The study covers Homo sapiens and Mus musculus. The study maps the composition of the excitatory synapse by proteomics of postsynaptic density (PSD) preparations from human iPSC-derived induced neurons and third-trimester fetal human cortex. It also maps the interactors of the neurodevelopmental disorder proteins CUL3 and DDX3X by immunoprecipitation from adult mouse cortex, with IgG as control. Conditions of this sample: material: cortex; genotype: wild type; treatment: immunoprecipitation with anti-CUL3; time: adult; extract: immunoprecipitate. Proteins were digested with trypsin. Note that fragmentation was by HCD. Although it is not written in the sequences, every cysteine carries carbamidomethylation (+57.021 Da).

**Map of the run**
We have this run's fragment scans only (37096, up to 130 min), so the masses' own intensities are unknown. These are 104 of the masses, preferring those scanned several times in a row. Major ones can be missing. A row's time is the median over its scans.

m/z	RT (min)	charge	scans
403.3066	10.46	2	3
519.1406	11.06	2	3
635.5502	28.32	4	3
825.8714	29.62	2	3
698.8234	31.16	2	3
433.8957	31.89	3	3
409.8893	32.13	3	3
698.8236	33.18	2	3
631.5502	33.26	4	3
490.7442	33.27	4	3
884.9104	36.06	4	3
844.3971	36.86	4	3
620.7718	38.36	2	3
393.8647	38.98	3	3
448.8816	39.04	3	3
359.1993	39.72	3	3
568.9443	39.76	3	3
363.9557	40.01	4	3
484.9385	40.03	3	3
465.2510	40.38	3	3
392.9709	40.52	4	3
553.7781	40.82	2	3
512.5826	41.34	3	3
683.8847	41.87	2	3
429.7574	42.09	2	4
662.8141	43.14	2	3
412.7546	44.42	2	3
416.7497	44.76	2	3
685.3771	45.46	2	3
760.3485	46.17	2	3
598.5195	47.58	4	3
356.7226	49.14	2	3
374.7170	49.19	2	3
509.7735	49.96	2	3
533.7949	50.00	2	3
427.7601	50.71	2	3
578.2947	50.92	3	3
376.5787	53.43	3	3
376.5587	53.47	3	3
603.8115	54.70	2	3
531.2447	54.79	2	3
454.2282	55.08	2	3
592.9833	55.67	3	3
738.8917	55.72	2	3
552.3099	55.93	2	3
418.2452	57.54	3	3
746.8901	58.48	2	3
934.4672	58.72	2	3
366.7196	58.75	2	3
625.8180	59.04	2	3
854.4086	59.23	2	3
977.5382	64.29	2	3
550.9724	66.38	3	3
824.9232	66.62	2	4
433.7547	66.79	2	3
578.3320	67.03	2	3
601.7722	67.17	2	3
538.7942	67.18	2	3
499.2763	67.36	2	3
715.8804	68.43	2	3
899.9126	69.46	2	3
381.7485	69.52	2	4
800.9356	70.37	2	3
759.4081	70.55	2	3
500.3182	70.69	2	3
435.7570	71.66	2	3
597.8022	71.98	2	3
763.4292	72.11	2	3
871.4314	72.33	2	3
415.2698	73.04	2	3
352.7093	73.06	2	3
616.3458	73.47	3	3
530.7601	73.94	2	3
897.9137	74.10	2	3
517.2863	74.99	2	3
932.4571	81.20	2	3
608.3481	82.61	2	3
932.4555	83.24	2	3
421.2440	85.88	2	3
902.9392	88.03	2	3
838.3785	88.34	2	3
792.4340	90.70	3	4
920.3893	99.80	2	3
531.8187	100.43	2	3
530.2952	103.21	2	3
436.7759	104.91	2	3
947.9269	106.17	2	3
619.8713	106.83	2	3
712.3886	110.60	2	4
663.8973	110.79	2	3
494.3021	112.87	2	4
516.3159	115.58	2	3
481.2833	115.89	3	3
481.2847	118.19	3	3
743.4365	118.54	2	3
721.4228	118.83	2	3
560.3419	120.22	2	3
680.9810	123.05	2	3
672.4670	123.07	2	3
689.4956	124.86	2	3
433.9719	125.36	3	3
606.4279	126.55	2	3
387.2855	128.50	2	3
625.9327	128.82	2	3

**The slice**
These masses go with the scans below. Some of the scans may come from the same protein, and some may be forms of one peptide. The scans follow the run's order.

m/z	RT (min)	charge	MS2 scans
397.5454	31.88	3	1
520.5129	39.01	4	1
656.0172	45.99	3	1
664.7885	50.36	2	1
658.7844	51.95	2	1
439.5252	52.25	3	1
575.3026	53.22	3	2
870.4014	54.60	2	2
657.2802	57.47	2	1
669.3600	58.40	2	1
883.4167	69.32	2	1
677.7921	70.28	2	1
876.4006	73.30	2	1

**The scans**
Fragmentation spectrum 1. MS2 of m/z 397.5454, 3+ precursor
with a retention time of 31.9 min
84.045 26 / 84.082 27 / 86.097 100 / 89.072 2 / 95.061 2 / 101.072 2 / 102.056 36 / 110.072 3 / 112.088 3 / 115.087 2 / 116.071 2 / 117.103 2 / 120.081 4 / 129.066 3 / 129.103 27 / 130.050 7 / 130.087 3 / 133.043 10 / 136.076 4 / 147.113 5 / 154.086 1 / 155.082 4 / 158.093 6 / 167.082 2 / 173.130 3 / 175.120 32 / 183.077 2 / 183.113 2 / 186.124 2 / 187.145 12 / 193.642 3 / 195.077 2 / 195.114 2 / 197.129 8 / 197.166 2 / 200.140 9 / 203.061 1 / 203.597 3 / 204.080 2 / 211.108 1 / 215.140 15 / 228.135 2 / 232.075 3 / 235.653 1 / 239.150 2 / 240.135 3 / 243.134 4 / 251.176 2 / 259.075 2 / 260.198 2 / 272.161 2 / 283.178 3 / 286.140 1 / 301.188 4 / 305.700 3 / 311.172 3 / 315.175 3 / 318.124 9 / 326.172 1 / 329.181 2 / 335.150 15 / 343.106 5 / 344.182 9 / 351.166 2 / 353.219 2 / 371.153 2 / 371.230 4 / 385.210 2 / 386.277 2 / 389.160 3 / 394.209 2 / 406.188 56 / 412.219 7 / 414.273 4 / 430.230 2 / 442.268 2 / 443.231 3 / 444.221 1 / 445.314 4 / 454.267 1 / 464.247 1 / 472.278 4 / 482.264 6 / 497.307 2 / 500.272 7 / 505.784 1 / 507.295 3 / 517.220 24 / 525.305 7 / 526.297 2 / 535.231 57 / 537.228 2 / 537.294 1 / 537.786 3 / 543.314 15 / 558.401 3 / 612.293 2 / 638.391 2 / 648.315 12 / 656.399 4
Ranking: {"AKTLEIEACR": "99%"}
Fragment annotation: y1 (175.12); y2 (335.15); y3 (406.19); y3^2+ (203.60); y4 (535.23); y5 (648.32); b2 (200.14); b3 (301.19); b4 (414.27); b5 (543.31); b5^2+ (272.16); b6 (656.40); y1-17 (158.09); y2-17 (318.12); y3-17 (389.16); y4-18 (517.22); b2-17 (183.11); b3-18 (283.18); b5-18 (525.31); b6-18 (638.39); a4 (386.28); TL-28 internal (187.15); TL-18 internal (197.13); AC-28 internal (204.08); TL internal (215.14); AC internal (232.08); LE internal (243.13); TLE-18 internal (326.17); TLE internal (344.18); KTLE internal (472.28); immonium E-18 (84.05); immonium K-17 (84.08); immonium L/I (86.10); immonium E (102.06); immonium R-17 (112.09); immonium C(cam) (133.04)

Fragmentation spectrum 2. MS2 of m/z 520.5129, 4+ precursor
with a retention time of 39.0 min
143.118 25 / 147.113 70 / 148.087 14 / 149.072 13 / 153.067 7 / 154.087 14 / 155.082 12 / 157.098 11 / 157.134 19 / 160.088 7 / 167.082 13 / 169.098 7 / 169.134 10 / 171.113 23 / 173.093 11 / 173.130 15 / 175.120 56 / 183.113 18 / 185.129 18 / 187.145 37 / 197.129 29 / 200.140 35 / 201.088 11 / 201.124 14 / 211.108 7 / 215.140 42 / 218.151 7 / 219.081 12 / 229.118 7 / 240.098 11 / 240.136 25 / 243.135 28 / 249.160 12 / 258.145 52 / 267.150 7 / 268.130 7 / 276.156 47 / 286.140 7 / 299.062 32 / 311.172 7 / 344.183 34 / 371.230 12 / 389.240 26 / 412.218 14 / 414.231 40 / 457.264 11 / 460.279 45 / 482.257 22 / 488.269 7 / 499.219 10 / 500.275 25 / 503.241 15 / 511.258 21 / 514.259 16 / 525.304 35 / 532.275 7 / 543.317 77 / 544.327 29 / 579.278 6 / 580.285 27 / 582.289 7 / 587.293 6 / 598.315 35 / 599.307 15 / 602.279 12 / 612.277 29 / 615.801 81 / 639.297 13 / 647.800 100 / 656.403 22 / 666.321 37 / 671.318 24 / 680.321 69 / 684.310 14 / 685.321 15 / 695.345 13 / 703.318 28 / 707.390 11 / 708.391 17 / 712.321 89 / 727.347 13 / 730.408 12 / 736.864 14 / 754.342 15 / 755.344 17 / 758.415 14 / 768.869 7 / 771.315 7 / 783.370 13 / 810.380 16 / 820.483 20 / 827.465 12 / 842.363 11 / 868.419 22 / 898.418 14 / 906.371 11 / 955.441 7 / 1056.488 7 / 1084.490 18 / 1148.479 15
Against scan 1, this peptide measures about 888.41 Da heavier. Recurring here: that scan's b2, b5 and b6. Moved by the same mass, divided by the ion's charge: scan 1's y3^2+ to 647.80 (y11^2+ here).
Ranking: {"AKTLEIEACRGM[+15.9949]NEALEK": "99%"}
Fragment annotation: y1 (147.11); y2 (276.16); y3 (389.24); y4 (460.28); y10^2+ (612.28); y11^2+ (647.80); y12^2+ (712.32); y13^2+ (768.87); b2 (200.14); b5 (543.32); b6 (656.40); b14^2+ (810.38); y2-18 (258.15); y3-18 (371.23); y10-64^2+ (580.29); y11-64^2+ (615.80); y12-18^2+ (703.32); y13-64^2+ (736.86); b2-17 (183.11); b5-18 (525.30); b12-17^2+ (680.32); TLE internal (344.18); TLEI internal (457.26)

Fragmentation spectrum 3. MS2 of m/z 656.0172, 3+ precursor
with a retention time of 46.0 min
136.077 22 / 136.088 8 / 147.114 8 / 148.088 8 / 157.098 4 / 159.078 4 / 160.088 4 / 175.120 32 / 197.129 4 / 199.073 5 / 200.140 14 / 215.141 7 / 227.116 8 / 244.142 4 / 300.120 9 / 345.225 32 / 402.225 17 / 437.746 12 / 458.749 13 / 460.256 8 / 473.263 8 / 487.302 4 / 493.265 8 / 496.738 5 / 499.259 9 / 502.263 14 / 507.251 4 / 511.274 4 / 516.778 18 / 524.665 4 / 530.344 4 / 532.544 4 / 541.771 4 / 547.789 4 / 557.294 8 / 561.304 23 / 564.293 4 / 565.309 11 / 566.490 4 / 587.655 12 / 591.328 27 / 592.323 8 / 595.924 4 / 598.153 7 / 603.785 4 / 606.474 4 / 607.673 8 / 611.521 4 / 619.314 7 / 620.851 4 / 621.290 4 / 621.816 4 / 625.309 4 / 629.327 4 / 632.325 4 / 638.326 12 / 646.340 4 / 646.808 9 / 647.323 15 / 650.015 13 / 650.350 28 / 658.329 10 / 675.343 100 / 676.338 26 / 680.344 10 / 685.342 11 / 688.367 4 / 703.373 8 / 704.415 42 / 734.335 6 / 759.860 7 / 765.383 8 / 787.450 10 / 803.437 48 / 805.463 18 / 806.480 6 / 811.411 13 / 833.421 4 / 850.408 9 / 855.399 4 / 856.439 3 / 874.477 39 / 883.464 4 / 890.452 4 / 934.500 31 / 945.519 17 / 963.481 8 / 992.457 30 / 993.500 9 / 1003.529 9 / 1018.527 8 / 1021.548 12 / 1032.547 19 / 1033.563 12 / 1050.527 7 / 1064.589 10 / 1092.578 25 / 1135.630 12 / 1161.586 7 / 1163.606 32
Ranking: {"SRFTVLTESAAKNTDAVR": "99%"}
Fragment annotation: y1 (175.12); y3 (345.23); y4 (460.26); y5 (561.30); y6 (675.34); y7 (803.44); y7^2+ (402.23); y8 (874.48); y8^2+ (437.75); y9 (945.52); y9^2+ (473.26); y10 (1032.55); y10^2+ (516.78); y11 (1161.59); y13^2+ (688.37); b2 (244.14); b5 (591.33); b6 (704.42); b7 (805.46); b8 (934.50); b9 (1021.55); b9^2+ (511.27); b10 (1092.58); b11 (1163.61); b13^2+ (703.37); b15^2+ (811.41); y6-17 (658.33); b2-17 (227.12); b7-18 (787.45); b8-18^2+ (458.75); b9-18 (1003.53); b9-18^2+ (502.26); parent-18^3+ (650.02); parent-17^3+ (650.35); SA internal (159.08); LT-18 internal (197.13); AK internal (200.14); LT internal (215.14)

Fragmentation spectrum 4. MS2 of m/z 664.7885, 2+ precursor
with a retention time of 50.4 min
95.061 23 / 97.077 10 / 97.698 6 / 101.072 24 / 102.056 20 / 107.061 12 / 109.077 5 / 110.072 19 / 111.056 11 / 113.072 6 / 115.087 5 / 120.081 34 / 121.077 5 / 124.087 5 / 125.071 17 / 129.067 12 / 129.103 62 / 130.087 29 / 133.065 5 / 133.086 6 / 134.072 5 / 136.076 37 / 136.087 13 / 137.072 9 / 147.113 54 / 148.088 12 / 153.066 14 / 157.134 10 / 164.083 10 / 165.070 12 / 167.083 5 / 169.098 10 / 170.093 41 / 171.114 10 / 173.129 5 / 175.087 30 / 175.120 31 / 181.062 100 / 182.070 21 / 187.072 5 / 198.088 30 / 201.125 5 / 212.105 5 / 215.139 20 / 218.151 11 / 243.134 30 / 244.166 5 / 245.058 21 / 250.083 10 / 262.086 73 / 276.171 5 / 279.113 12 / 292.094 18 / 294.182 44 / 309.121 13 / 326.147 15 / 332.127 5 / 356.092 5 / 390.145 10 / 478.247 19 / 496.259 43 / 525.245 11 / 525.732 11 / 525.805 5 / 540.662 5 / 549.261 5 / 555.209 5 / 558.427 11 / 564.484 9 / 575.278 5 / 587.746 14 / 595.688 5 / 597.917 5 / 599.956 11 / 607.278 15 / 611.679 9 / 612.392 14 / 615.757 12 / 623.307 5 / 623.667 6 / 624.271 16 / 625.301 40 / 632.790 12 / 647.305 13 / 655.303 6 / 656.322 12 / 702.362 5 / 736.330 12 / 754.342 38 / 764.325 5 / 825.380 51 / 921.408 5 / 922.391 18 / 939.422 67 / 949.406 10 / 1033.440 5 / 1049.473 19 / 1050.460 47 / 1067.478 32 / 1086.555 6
Ranking: {"NM[+15.9949]QNAEEW[+15.9949]FK": "90%"}
Fragment annotation: y1 (147.11); y2 (294.18); y3 (496.26); y4 (625.30); y5 (754.34); y6 (825.38); y7 (939.42); y8 (1067.48); b2 (262.09); b3 (390.15); y1-18 (129.10); y1-17 (130.09); y2-18 (276.17); y3-18 (478.25); y5-18 (736.33); y7-18 (921.41); y7-17 (922.39); y8-18 (1049.47); y8-17 (1050.46); y8-18^2+ (525.25); y8-17^2+ (525.73); b2-64 (198.09); b2-17 (245.06); b3-64 (326.15); parent-64^2+ (632.79); immonium Q (101.07); immonium E (102.06); immonium F (120.08)

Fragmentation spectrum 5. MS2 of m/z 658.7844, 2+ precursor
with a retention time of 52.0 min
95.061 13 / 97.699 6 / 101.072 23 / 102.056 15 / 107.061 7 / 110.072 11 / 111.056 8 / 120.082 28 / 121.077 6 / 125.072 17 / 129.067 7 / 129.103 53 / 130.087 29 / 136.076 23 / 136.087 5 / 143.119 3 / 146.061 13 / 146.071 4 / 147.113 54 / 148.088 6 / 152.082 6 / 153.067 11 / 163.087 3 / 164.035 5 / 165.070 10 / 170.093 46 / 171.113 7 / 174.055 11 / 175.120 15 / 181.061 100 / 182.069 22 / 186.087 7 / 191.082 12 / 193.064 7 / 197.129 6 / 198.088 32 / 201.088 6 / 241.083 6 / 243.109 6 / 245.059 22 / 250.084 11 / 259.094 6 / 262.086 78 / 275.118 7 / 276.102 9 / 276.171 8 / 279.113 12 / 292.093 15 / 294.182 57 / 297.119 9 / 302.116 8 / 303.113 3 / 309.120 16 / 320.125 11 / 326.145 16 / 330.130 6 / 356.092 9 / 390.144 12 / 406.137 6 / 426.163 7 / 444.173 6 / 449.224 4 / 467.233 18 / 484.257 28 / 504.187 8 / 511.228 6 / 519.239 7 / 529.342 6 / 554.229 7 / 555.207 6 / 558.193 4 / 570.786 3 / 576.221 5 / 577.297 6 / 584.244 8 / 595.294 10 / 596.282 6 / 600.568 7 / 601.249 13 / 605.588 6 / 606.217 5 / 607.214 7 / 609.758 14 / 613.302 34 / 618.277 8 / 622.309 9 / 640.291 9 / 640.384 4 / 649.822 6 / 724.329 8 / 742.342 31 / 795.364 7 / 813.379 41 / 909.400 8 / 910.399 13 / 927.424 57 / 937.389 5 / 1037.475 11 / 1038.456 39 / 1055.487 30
Relative to scan 4, this peptide measures about 12.01 Da lighter. Recurring here: scan 4's b2, b3, y1 and y2. Moved by the same mass: that scan's y3 to 484.26, y4 to 613.30, y5 to 742.34, y6 to 813.38, y7 to 927.42.
Ranking: {"NM[+15.9949]QNAEEW[+3.9949]FK": "90%"}
Fragment annotation: y1 (147.11); y2 (294.18); y3 (484.26); y4 (613.30); y5 (742.34); y6 (813.38); y7 (927.42); y8 (1055.49); b2 (262.09); b3 (390.14); b4 (504.19); y1-18 (129.10); y1-17 (130.09); y2-18 (276.17); y3-17 (467.23); y4-18 (595.29); y5-18 (724.33); y6-18 (795.36); y7-17 (910.40); y8-18 (1037.48); y8-17 (1038.46); y8-18^2+ (519.24); b2-64 (198.09); b2-17 (245.06); b3-64 (326.15); b5-64 (511.23); b5-17 (558.19); NA internal (186.09); AE internal (201.09); EE-18 internal (241.08); QN internal (243.11); EE internal (259.09); M[+15.9949]Q internal (276.10); EW[+3.9949]-18 internal (302.12); EW[+3.9949] internal (320.13); AEE internal (330.13); NAEE internal (444.17); immonium Q (101.07); immonium E (102.06); immonium F (120.08)

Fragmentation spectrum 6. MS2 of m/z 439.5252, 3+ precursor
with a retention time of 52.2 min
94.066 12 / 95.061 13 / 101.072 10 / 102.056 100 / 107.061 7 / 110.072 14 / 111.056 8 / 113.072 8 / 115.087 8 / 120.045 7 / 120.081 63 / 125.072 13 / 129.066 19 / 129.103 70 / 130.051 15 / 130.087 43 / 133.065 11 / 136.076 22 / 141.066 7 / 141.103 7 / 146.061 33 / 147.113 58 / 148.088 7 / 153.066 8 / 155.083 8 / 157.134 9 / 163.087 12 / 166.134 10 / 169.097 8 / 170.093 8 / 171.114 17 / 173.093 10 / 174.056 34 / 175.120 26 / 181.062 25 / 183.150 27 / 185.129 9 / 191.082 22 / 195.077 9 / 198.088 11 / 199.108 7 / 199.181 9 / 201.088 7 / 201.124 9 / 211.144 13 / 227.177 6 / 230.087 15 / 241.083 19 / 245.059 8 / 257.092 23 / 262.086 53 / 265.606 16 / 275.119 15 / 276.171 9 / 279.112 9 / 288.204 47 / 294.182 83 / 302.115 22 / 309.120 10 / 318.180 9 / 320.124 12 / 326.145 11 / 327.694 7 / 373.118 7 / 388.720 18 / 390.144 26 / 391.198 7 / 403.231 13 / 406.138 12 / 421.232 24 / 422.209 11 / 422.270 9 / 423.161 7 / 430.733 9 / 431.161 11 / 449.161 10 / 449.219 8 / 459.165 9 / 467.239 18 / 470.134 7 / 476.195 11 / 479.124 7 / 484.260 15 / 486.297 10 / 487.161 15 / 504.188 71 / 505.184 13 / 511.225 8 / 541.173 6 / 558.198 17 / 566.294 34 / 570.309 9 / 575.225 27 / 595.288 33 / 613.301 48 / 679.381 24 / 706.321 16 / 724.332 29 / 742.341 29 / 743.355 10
The same neutral mass as scan 5, in a different charge state and at about the same time. Shared peaks include scan 5's b2, b3, b4, y1, y2, y3, y4 and y5.
Ranking: {"NM[+15.9949]QNAEEW[+3.9949]FK": "90%"}
Fragment annotation: y1 (147.11); y2 (294.18); y3 (484.26); y4 (613.30); y5 (742.34); b2 (262.09); b3 (390.14); b4 (504.19); b5 (575.23); y1-18 (129.10); y1-17 (130.09); y2-18 (276.17); y4-18 (595.29); y5-18 (724.33); b2-64 (198.09); b2-17 (245.06); b3-64 (326.15); b3-17 (373.12); b4-17 (487.16); b5-64 (511.23); b5-17 (558.20); a4 (476.20); immonium Q (101.07); immonium E (102.06); immonium F (120.08)

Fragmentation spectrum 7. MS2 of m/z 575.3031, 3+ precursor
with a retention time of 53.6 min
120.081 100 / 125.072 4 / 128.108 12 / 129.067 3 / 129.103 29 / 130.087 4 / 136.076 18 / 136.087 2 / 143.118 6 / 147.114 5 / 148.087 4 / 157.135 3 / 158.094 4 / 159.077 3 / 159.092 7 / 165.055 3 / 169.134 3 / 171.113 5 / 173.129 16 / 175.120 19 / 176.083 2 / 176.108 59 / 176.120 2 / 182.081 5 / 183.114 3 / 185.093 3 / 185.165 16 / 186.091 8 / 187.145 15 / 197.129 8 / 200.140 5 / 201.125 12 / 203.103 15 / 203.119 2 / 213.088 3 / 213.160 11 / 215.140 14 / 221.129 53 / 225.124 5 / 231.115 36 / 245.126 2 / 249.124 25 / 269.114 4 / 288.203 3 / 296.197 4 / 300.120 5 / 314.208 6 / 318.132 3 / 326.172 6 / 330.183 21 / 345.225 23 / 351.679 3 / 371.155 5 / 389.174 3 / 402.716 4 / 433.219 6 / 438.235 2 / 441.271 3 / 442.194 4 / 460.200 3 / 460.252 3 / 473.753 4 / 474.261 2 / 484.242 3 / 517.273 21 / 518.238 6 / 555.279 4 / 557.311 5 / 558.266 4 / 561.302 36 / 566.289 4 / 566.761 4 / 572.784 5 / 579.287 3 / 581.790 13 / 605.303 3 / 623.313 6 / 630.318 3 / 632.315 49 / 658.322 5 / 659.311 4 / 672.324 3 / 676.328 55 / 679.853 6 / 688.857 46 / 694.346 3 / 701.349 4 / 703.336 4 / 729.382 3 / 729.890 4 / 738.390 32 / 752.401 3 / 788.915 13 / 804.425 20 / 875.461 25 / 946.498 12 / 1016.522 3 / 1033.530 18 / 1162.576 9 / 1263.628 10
Relative to scan 3, this peptide measures about 242.14 Da lighter. Shared peaks include that scan's y1, y3, y4 and y5.
Ranking: {"FTVLTESAAKN[+0.9840]TDAVR": "99%"}
Fragment annotation: y1 (175.12); y3 (345.23); y4 (460.25); y5 (561.30); y6 (676.33); y7 (804.43); y7^2+ (402.72); y8 (875.46); y8^2+ (438.24); y9 (946.50); y9^2+ (473.75); y10 (1033.53); y10^2+ (517.27); y11 (1162.58); y11^2+ (581.79); y12 (1263.63); y12^2+ (632.32); y13^2+ (688.86); y14^2+ (738.39); y15^2+ (788.92); b2 (249.12); y1-17 (158.09); y6-18 (658.32); y11-18^2+ (572.78); y12-18^2+ (623.31); y13-18^2+ (679.85); y14-18^2+ (729.38); b2-18 (231.12); b3-18 (330.18); a2 (221.13); AV-28 internal (143.12); SA internal (159.08); AV internal (171.11); TV-28 internal (173.13); TV-18 internal (183.11); VL-28 internal (185.17); LT-28 internal (187.15); LT-18 internal (197.13); AK internal (200.14); TV internal (201.13); VL internal (213.16); LT internal (215.14); TVL-18 internal (296.20); TES-18 internal (300.12); TVL internal (314.21); TES internal (318.13); immonium F (120.08); y14-18^2+ 13C (729.89)

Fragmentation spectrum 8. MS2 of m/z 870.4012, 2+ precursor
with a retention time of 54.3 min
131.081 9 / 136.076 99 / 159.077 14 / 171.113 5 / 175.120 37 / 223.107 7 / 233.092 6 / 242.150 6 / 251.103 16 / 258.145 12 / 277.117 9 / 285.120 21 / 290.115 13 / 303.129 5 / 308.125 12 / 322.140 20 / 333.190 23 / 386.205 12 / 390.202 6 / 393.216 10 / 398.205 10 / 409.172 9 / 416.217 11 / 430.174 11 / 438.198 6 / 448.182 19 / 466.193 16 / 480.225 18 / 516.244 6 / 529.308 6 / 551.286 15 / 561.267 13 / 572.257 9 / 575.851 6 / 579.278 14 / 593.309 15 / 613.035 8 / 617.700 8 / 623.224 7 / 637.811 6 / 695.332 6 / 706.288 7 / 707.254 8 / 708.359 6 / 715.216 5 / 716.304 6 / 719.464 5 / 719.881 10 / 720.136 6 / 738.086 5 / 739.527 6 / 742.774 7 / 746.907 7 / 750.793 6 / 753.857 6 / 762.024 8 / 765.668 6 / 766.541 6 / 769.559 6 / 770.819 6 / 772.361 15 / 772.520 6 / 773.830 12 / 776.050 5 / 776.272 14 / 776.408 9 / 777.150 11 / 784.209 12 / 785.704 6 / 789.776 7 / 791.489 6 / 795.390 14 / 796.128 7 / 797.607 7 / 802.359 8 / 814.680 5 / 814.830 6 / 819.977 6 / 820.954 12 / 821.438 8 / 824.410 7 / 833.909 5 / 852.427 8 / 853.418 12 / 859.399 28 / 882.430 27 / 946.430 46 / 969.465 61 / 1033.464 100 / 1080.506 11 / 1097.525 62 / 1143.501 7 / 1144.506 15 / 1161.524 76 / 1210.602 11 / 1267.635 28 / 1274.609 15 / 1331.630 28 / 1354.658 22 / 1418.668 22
Ranking: {"SAYSGLQSSSYLM[+31.9898]SAR": "85%"}
Fragment annotation: y1 (175.12); y3 (333.19); y6 (772.36); y7 (859.40); y8 (946.43); y9 (1033.46); y10 (1161.52); y11 (1274.61); y11^2+ (637.81); y12 (1331.63); y13 (1418.67); b2 (159.08); b3 (322.14); b4 (409.17); b5 (466.19); b6 (579.28); y10-17 (1144.51); y10-18^2+ (572.26); b5-18 (448.18); b6-18 (561.27); a2 (131.08); a5 (438.20); a6 (551.29); GL internal (171.11); YS-28 internal (223.11); YS-18 internal (233.09); LQ internal (242.15); YS internal (251.10); SGL internal (258.15); QSS-18 internal (285.12); YSG-18 internal (290.12); QSS internal (303.13); YSG internal (308.13); SGLQ internal (386.21); LQSS internal (416.22); immonium Y (136.08)

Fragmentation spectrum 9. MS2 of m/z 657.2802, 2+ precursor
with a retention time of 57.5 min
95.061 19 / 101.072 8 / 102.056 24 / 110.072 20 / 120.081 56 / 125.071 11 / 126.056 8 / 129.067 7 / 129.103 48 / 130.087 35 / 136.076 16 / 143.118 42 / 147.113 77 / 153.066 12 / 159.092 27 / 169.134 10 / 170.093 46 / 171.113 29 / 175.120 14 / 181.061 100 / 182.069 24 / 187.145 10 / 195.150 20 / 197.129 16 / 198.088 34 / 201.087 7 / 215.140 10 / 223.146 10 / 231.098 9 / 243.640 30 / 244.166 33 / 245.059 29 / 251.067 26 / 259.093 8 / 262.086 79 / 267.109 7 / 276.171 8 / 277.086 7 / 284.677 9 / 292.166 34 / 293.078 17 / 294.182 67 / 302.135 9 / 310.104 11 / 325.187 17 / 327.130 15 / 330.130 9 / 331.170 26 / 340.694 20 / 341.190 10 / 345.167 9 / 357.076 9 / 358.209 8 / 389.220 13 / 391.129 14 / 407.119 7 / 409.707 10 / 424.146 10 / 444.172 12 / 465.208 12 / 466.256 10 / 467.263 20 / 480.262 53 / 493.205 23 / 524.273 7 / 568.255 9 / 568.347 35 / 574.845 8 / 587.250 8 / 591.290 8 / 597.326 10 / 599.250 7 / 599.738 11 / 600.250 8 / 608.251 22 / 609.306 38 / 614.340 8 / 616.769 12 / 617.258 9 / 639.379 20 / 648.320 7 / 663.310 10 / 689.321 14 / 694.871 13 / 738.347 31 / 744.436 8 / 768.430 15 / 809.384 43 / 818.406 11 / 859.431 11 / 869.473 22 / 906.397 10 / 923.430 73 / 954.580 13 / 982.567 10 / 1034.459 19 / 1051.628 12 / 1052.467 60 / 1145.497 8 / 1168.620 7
Relative to scan 4, this peptide measures about 15.02 Da lighter. Shared peaks include that scan's b2, y1 and y2. Moved by the same mass: scan 4's y8 to 1052.47.
Ranking: {"NM[+15.9949]Q[+0.9840]NAEEWFK": "99%"}
Fragment annotation: y1 (147.11); y2 (294.18); y3 (480.26); y4 (609.31); y5 (738.35); y6 (809.38); y7 (923.43); y8 (1052.47); b2 (262.09); b3 (391.13); y1-18 (129.10); y1-17 (130.09); y2-18 (276.17); y4-18 (591.29); y7-17 (906.40); y8-18 (1034.46); b2-64 (198.09); b2-17 (245.06); b3-64 (327.13); AEE internal (330.13); Q[+0.9840]NAE internal (444.17); immonium E (102.06); immonium F (120.08); immonium W (159.09)

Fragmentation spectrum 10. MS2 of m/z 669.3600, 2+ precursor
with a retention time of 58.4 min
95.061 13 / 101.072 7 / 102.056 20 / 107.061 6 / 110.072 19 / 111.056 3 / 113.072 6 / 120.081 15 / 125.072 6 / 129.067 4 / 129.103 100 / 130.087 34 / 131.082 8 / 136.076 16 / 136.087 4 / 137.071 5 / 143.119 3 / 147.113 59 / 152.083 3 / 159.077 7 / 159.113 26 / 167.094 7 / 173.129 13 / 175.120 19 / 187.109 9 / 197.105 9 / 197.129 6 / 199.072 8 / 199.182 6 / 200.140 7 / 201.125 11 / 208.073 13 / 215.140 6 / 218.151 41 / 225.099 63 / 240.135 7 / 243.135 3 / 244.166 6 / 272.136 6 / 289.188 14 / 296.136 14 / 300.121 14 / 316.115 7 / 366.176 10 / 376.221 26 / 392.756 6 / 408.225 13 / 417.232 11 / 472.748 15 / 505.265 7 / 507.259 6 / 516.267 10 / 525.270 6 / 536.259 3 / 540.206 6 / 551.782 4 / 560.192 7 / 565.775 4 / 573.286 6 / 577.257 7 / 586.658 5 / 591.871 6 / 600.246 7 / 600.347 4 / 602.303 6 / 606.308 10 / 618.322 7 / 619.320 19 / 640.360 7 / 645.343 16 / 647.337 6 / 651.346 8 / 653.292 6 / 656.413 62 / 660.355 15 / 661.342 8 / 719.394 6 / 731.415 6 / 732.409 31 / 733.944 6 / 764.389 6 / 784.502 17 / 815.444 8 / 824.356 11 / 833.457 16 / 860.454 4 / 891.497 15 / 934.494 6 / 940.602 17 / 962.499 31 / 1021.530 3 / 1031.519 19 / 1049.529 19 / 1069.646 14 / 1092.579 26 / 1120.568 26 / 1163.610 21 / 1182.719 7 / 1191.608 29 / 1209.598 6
Ranking: {"S[+27.9949]RFTVLTESAAK": "50%", "[+27.9949]-SRFTVLTESAAK": "25%"}
Same sequence; the site is what is uncertain.
Fragment annotation under the best match: y1 (147.11); y2 (218.15); y3 (289.19); y4 (376.22); y5 (505.27); y6 (606.31); y7 (719.39); b2 (272.14); b5 (619.32); b6 (732.41); b7 (833.46); b7^2+ (417.23); b8 (962.50); b9 (1049.53); b9^2+ (525.27); b10 (1120.57); b11 (1191.61); y1-18 (129.10); y1-17 (130.09); y2-18 (200.14); y2-17 (201.13); b7-18 (815.44); b7-18^2+ (408.23); b8-18^2+ (472.75); b9-18 (1031.52); b9-18^2+ (516.27); b10-18^2+ (551.78); a9 (1021.53); a10 (1092.58); a11 (1163.61); parent-18^2+ (660.36); immonium E (102.06); immonium F (120.08)

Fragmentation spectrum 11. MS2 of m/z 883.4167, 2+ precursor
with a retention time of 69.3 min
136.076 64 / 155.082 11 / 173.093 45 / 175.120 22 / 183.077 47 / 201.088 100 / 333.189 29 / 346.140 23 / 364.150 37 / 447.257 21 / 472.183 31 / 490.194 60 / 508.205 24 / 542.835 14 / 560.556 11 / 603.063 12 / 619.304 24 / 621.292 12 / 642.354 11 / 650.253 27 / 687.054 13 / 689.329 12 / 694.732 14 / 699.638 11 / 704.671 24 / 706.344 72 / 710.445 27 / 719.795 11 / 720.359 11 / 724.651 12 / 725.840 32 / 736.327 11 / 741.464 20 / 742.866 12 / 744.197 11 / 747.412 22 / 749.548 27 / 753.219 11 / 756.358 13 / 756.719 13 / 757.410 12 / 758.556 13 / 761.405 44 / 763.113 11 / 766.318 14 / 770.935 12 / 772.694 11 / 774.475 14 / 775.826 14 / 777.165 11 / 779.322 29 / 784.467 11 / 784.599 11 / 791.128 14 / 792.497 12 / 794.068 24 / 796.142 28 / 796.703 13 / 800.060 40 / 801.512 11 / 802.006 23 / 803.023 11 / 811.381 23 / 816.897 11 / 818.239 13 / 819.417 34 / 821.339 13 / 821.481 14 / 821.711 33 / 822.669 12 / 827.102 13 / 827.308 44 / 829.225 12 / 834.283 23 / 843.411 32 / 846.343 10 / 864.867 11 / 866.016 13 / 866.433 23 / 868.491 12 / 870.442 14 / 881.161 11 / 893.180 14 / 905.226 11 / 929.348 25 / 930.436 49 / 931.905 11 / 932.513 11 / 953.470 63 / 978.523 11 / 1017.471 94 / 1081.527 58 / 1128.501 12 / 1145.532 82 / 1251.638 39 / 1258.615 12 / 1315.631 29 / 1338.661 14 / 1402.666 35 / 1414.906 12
Ranking: {"[+42.0106]-SAYSGLQSSSYLM[+15.9949]SAR": "85%"}
Fragment annotation: y1 (175.12); y3 (333.19); y7 (843.41); y8 (930.44); y9 (1017.47); y10 (1145.53); y11 (1258.62); y12 (1315.63); y13 (1402.67); b2 (201.09); b3 (364.15); b5 (508.21); b6 (621.29); y9-64 (953.47); y10-64 (1081.53); y10-17 (1128.50); y12-64 (1251.64); y13-64 (1338.66); b2-18 (183.08); b3-18 (346.14); b5-18 (490.19); a2 (173.09); immonium Y (136.08)

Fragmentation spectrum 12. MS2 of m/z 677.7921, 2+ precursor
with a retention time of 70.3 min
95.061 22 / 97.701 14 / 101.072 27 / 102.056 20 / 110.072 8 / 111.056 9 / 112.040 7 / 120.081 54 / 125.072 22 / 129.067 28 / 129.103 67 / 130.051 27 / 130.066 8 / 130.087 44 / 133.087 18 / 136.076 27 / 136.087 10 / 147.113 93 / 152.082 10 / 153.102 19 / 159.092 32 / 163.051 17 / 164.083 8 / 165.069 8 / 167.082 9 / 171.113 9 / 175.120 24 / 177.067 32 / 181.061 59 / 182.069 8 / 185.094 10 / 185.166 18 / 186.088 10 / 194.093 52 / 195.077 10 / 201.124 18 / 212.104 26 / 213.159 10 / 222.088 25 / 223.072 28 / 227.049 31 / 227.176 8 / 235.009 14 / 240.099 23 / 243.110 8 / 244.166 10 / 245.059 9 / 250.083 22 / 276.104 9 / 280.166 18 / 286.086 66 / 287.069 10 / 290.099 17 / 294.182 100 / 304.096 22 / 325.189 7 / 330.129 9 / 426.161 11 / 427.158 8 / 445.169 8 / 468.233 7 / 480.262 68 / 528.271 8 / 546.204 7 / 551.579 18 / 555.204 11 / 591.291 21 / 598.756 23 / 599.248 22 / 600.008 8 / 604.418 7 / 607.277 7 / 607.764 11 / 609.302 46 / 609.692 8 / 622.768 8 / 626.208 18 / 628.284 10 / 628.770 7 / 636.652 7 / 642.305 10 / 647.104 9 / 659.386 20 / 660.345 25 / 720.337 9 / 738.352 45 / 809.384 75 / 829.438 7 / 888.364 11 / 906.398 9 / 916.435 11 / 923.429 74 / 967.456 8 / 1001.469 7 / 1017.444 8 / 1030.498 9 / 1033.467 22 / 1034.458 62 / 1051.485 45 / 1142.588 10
Against scan 9, the neutral mass is about 41.02 Da heavier. Shared peaks include that scan's y1, y2, y3, y4, y5, y6 and y7.
Ranking: {"[+42.0106]-NM[+15.9949]QNAEEWFK": "90%"}
Fragment annotation: y1 (147.11); y2 (294.18); y3 (480.26); y4 (609.30); y5 (738.35); y6 (809.38); y7 (923.43); y8 (1051.49); b2 (304.10); b4 (546.20); y1-18 (129.10); y1-17 (130.09); y4-18 (591.29); y5-18 (720.34); y7-17 (906.40); y8-18 (1033.47); y8-17 (1034.46); b2-64 (240.10); b2-18 (286.09); b2-17 (287.07); a1 (129.07); a2 (276.10); NA internal (186.09); QN internal (243.11); AEE internal (330.13); immonium Q (101.07); immonium E (102.06); immonium F (120.08); immonium W (159.09)

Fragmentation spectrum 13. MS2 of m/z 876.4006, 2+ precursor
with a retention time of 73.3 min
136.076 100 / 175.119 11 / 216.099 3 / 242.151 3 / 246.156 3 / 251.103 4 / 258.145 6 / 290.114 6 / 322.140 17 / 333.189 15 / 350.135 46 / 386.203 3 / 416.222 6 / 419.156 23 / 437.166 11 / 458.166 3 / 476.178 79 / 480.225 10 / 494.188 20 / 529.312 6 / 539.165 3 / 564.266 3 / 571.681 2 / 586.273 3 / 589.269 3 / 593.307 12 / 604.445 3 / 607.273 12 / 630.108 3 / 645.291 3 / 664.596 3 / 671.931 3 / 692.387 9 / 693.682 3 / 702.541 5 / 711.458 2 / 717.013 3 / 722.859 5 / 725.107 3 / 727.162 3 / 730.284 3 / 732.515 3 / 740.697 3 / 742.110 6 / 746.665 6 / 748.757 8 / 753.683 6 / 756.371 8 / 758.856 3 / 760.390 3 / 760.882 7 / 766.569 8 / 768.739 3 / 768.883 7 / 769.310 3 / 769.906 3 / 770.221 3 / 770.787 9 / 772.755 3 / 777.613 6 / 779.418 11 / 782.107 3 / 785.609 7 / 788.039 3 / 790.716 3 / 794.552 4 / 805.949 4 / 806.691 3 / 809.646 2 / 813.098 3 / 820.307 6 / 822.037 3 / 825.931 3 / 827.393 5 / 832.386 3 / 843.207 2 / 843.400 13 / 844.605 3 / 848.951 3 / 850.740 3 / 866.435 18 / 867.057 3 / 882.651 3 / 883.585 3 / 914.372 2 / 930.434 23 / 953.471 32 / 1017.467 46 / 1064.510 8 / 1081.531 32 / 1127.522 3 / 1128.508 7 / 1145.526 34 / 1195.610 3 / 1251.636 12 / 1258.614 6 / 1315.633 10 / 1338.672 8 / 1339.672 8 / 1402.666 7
Against scan 11, this peptide measures about 14.03 Da lighter. Recurring here: that scan's y3, y7, y8, y9, y10, y11, y12 and y13. Shifted by that mass: scan 11's b6 to 607.27.
Ranking: {"[+27.9949]-SAYSGLQSSSYLM[+15.9949]SAR": "85%"}
Fragment annotation: y1 (175.12); y2 (246.16); y3 (333.19); y4 (480.23); y5 (593.31); y6 (756.37); y7 (843.40); y8 (930.43); y9 (1017.47); y10 (1145.53); y11 (1258.61); y12 (1315.63); y13 (1402.67); b3 (350.14); b4 (437.17); b5 (494.19); b6 (607.27); y4-64 (416.22); y5-64 (529.31); y8-64 (866.44); y9-64 (953.47); y10-64 (1081.53); y10-18 (1127.52); y10-17 (1128.51); y10-18^2+ (564.27); y12-64 (1251.64); y13-64 (1338.67); b4-18 (419.16); b5-18 (476.18); a3 (322.14); QS internal (216.10); LQ internal (242.15); YS internal (251.10); SGL internal (258.15); SGLQ internal (386.20); immonium Y (136.08); y13-64 13C (1339.67)

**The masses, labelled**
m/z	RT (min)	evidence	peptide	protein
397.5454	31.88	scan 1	AKTLEIEACR	Nefl
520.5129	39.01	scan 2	AKTLEIEACRGM[+15.9949]NEALEK	Nefl
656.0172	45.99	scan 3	SRFTVLTESAAKNTDAVR	Nefl
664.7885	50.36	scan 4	NM[+15.9949]QNAEEW[+15.9949]FK	Nefl
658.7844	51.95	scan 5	NM[+15.9949]QNAEEW[+3.9949]FK	Nefl
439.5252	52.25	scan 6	NM[+15.9949]QNAEEW[+3.9949]FK	Nefl
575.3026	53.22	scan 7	FTVLTESAAKN[+0.9840]TDAVR	Nefl
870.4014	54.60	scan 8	SAYSGLQSSSYLM[+31.9898]SAR	Nefl
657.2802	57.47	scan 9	NM[+15.9949]Q[+0.9840]NAEEWFK	Nefl
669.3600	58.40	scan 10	S[+27.9949]RFTVLTESAAK (uncertain)	Nefl, if the peptide is right
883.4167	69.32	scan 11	[+42.0106]-SAYSGLQSSSYLM[+15.9949]SAR	Nefl
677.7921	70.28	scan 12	[+42.0106]-NM[+15.9949]QNAEEWFK	Nefl
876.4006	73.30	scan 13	[+27.9949]-SAYSGLQSSSYLM[+15.9949]SAR	Nefl

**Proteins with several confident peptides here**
- Scans 1, 2, 3, 4, 5, 6, 7, 8, 9, 11, 12 and 13: 6 peptides of Neurofilament light polypeptide (Nefl, P08551). These scans cover residues 273-300, 315-332 and 423-438 of its 543 residues. Scan 10 may belong here too.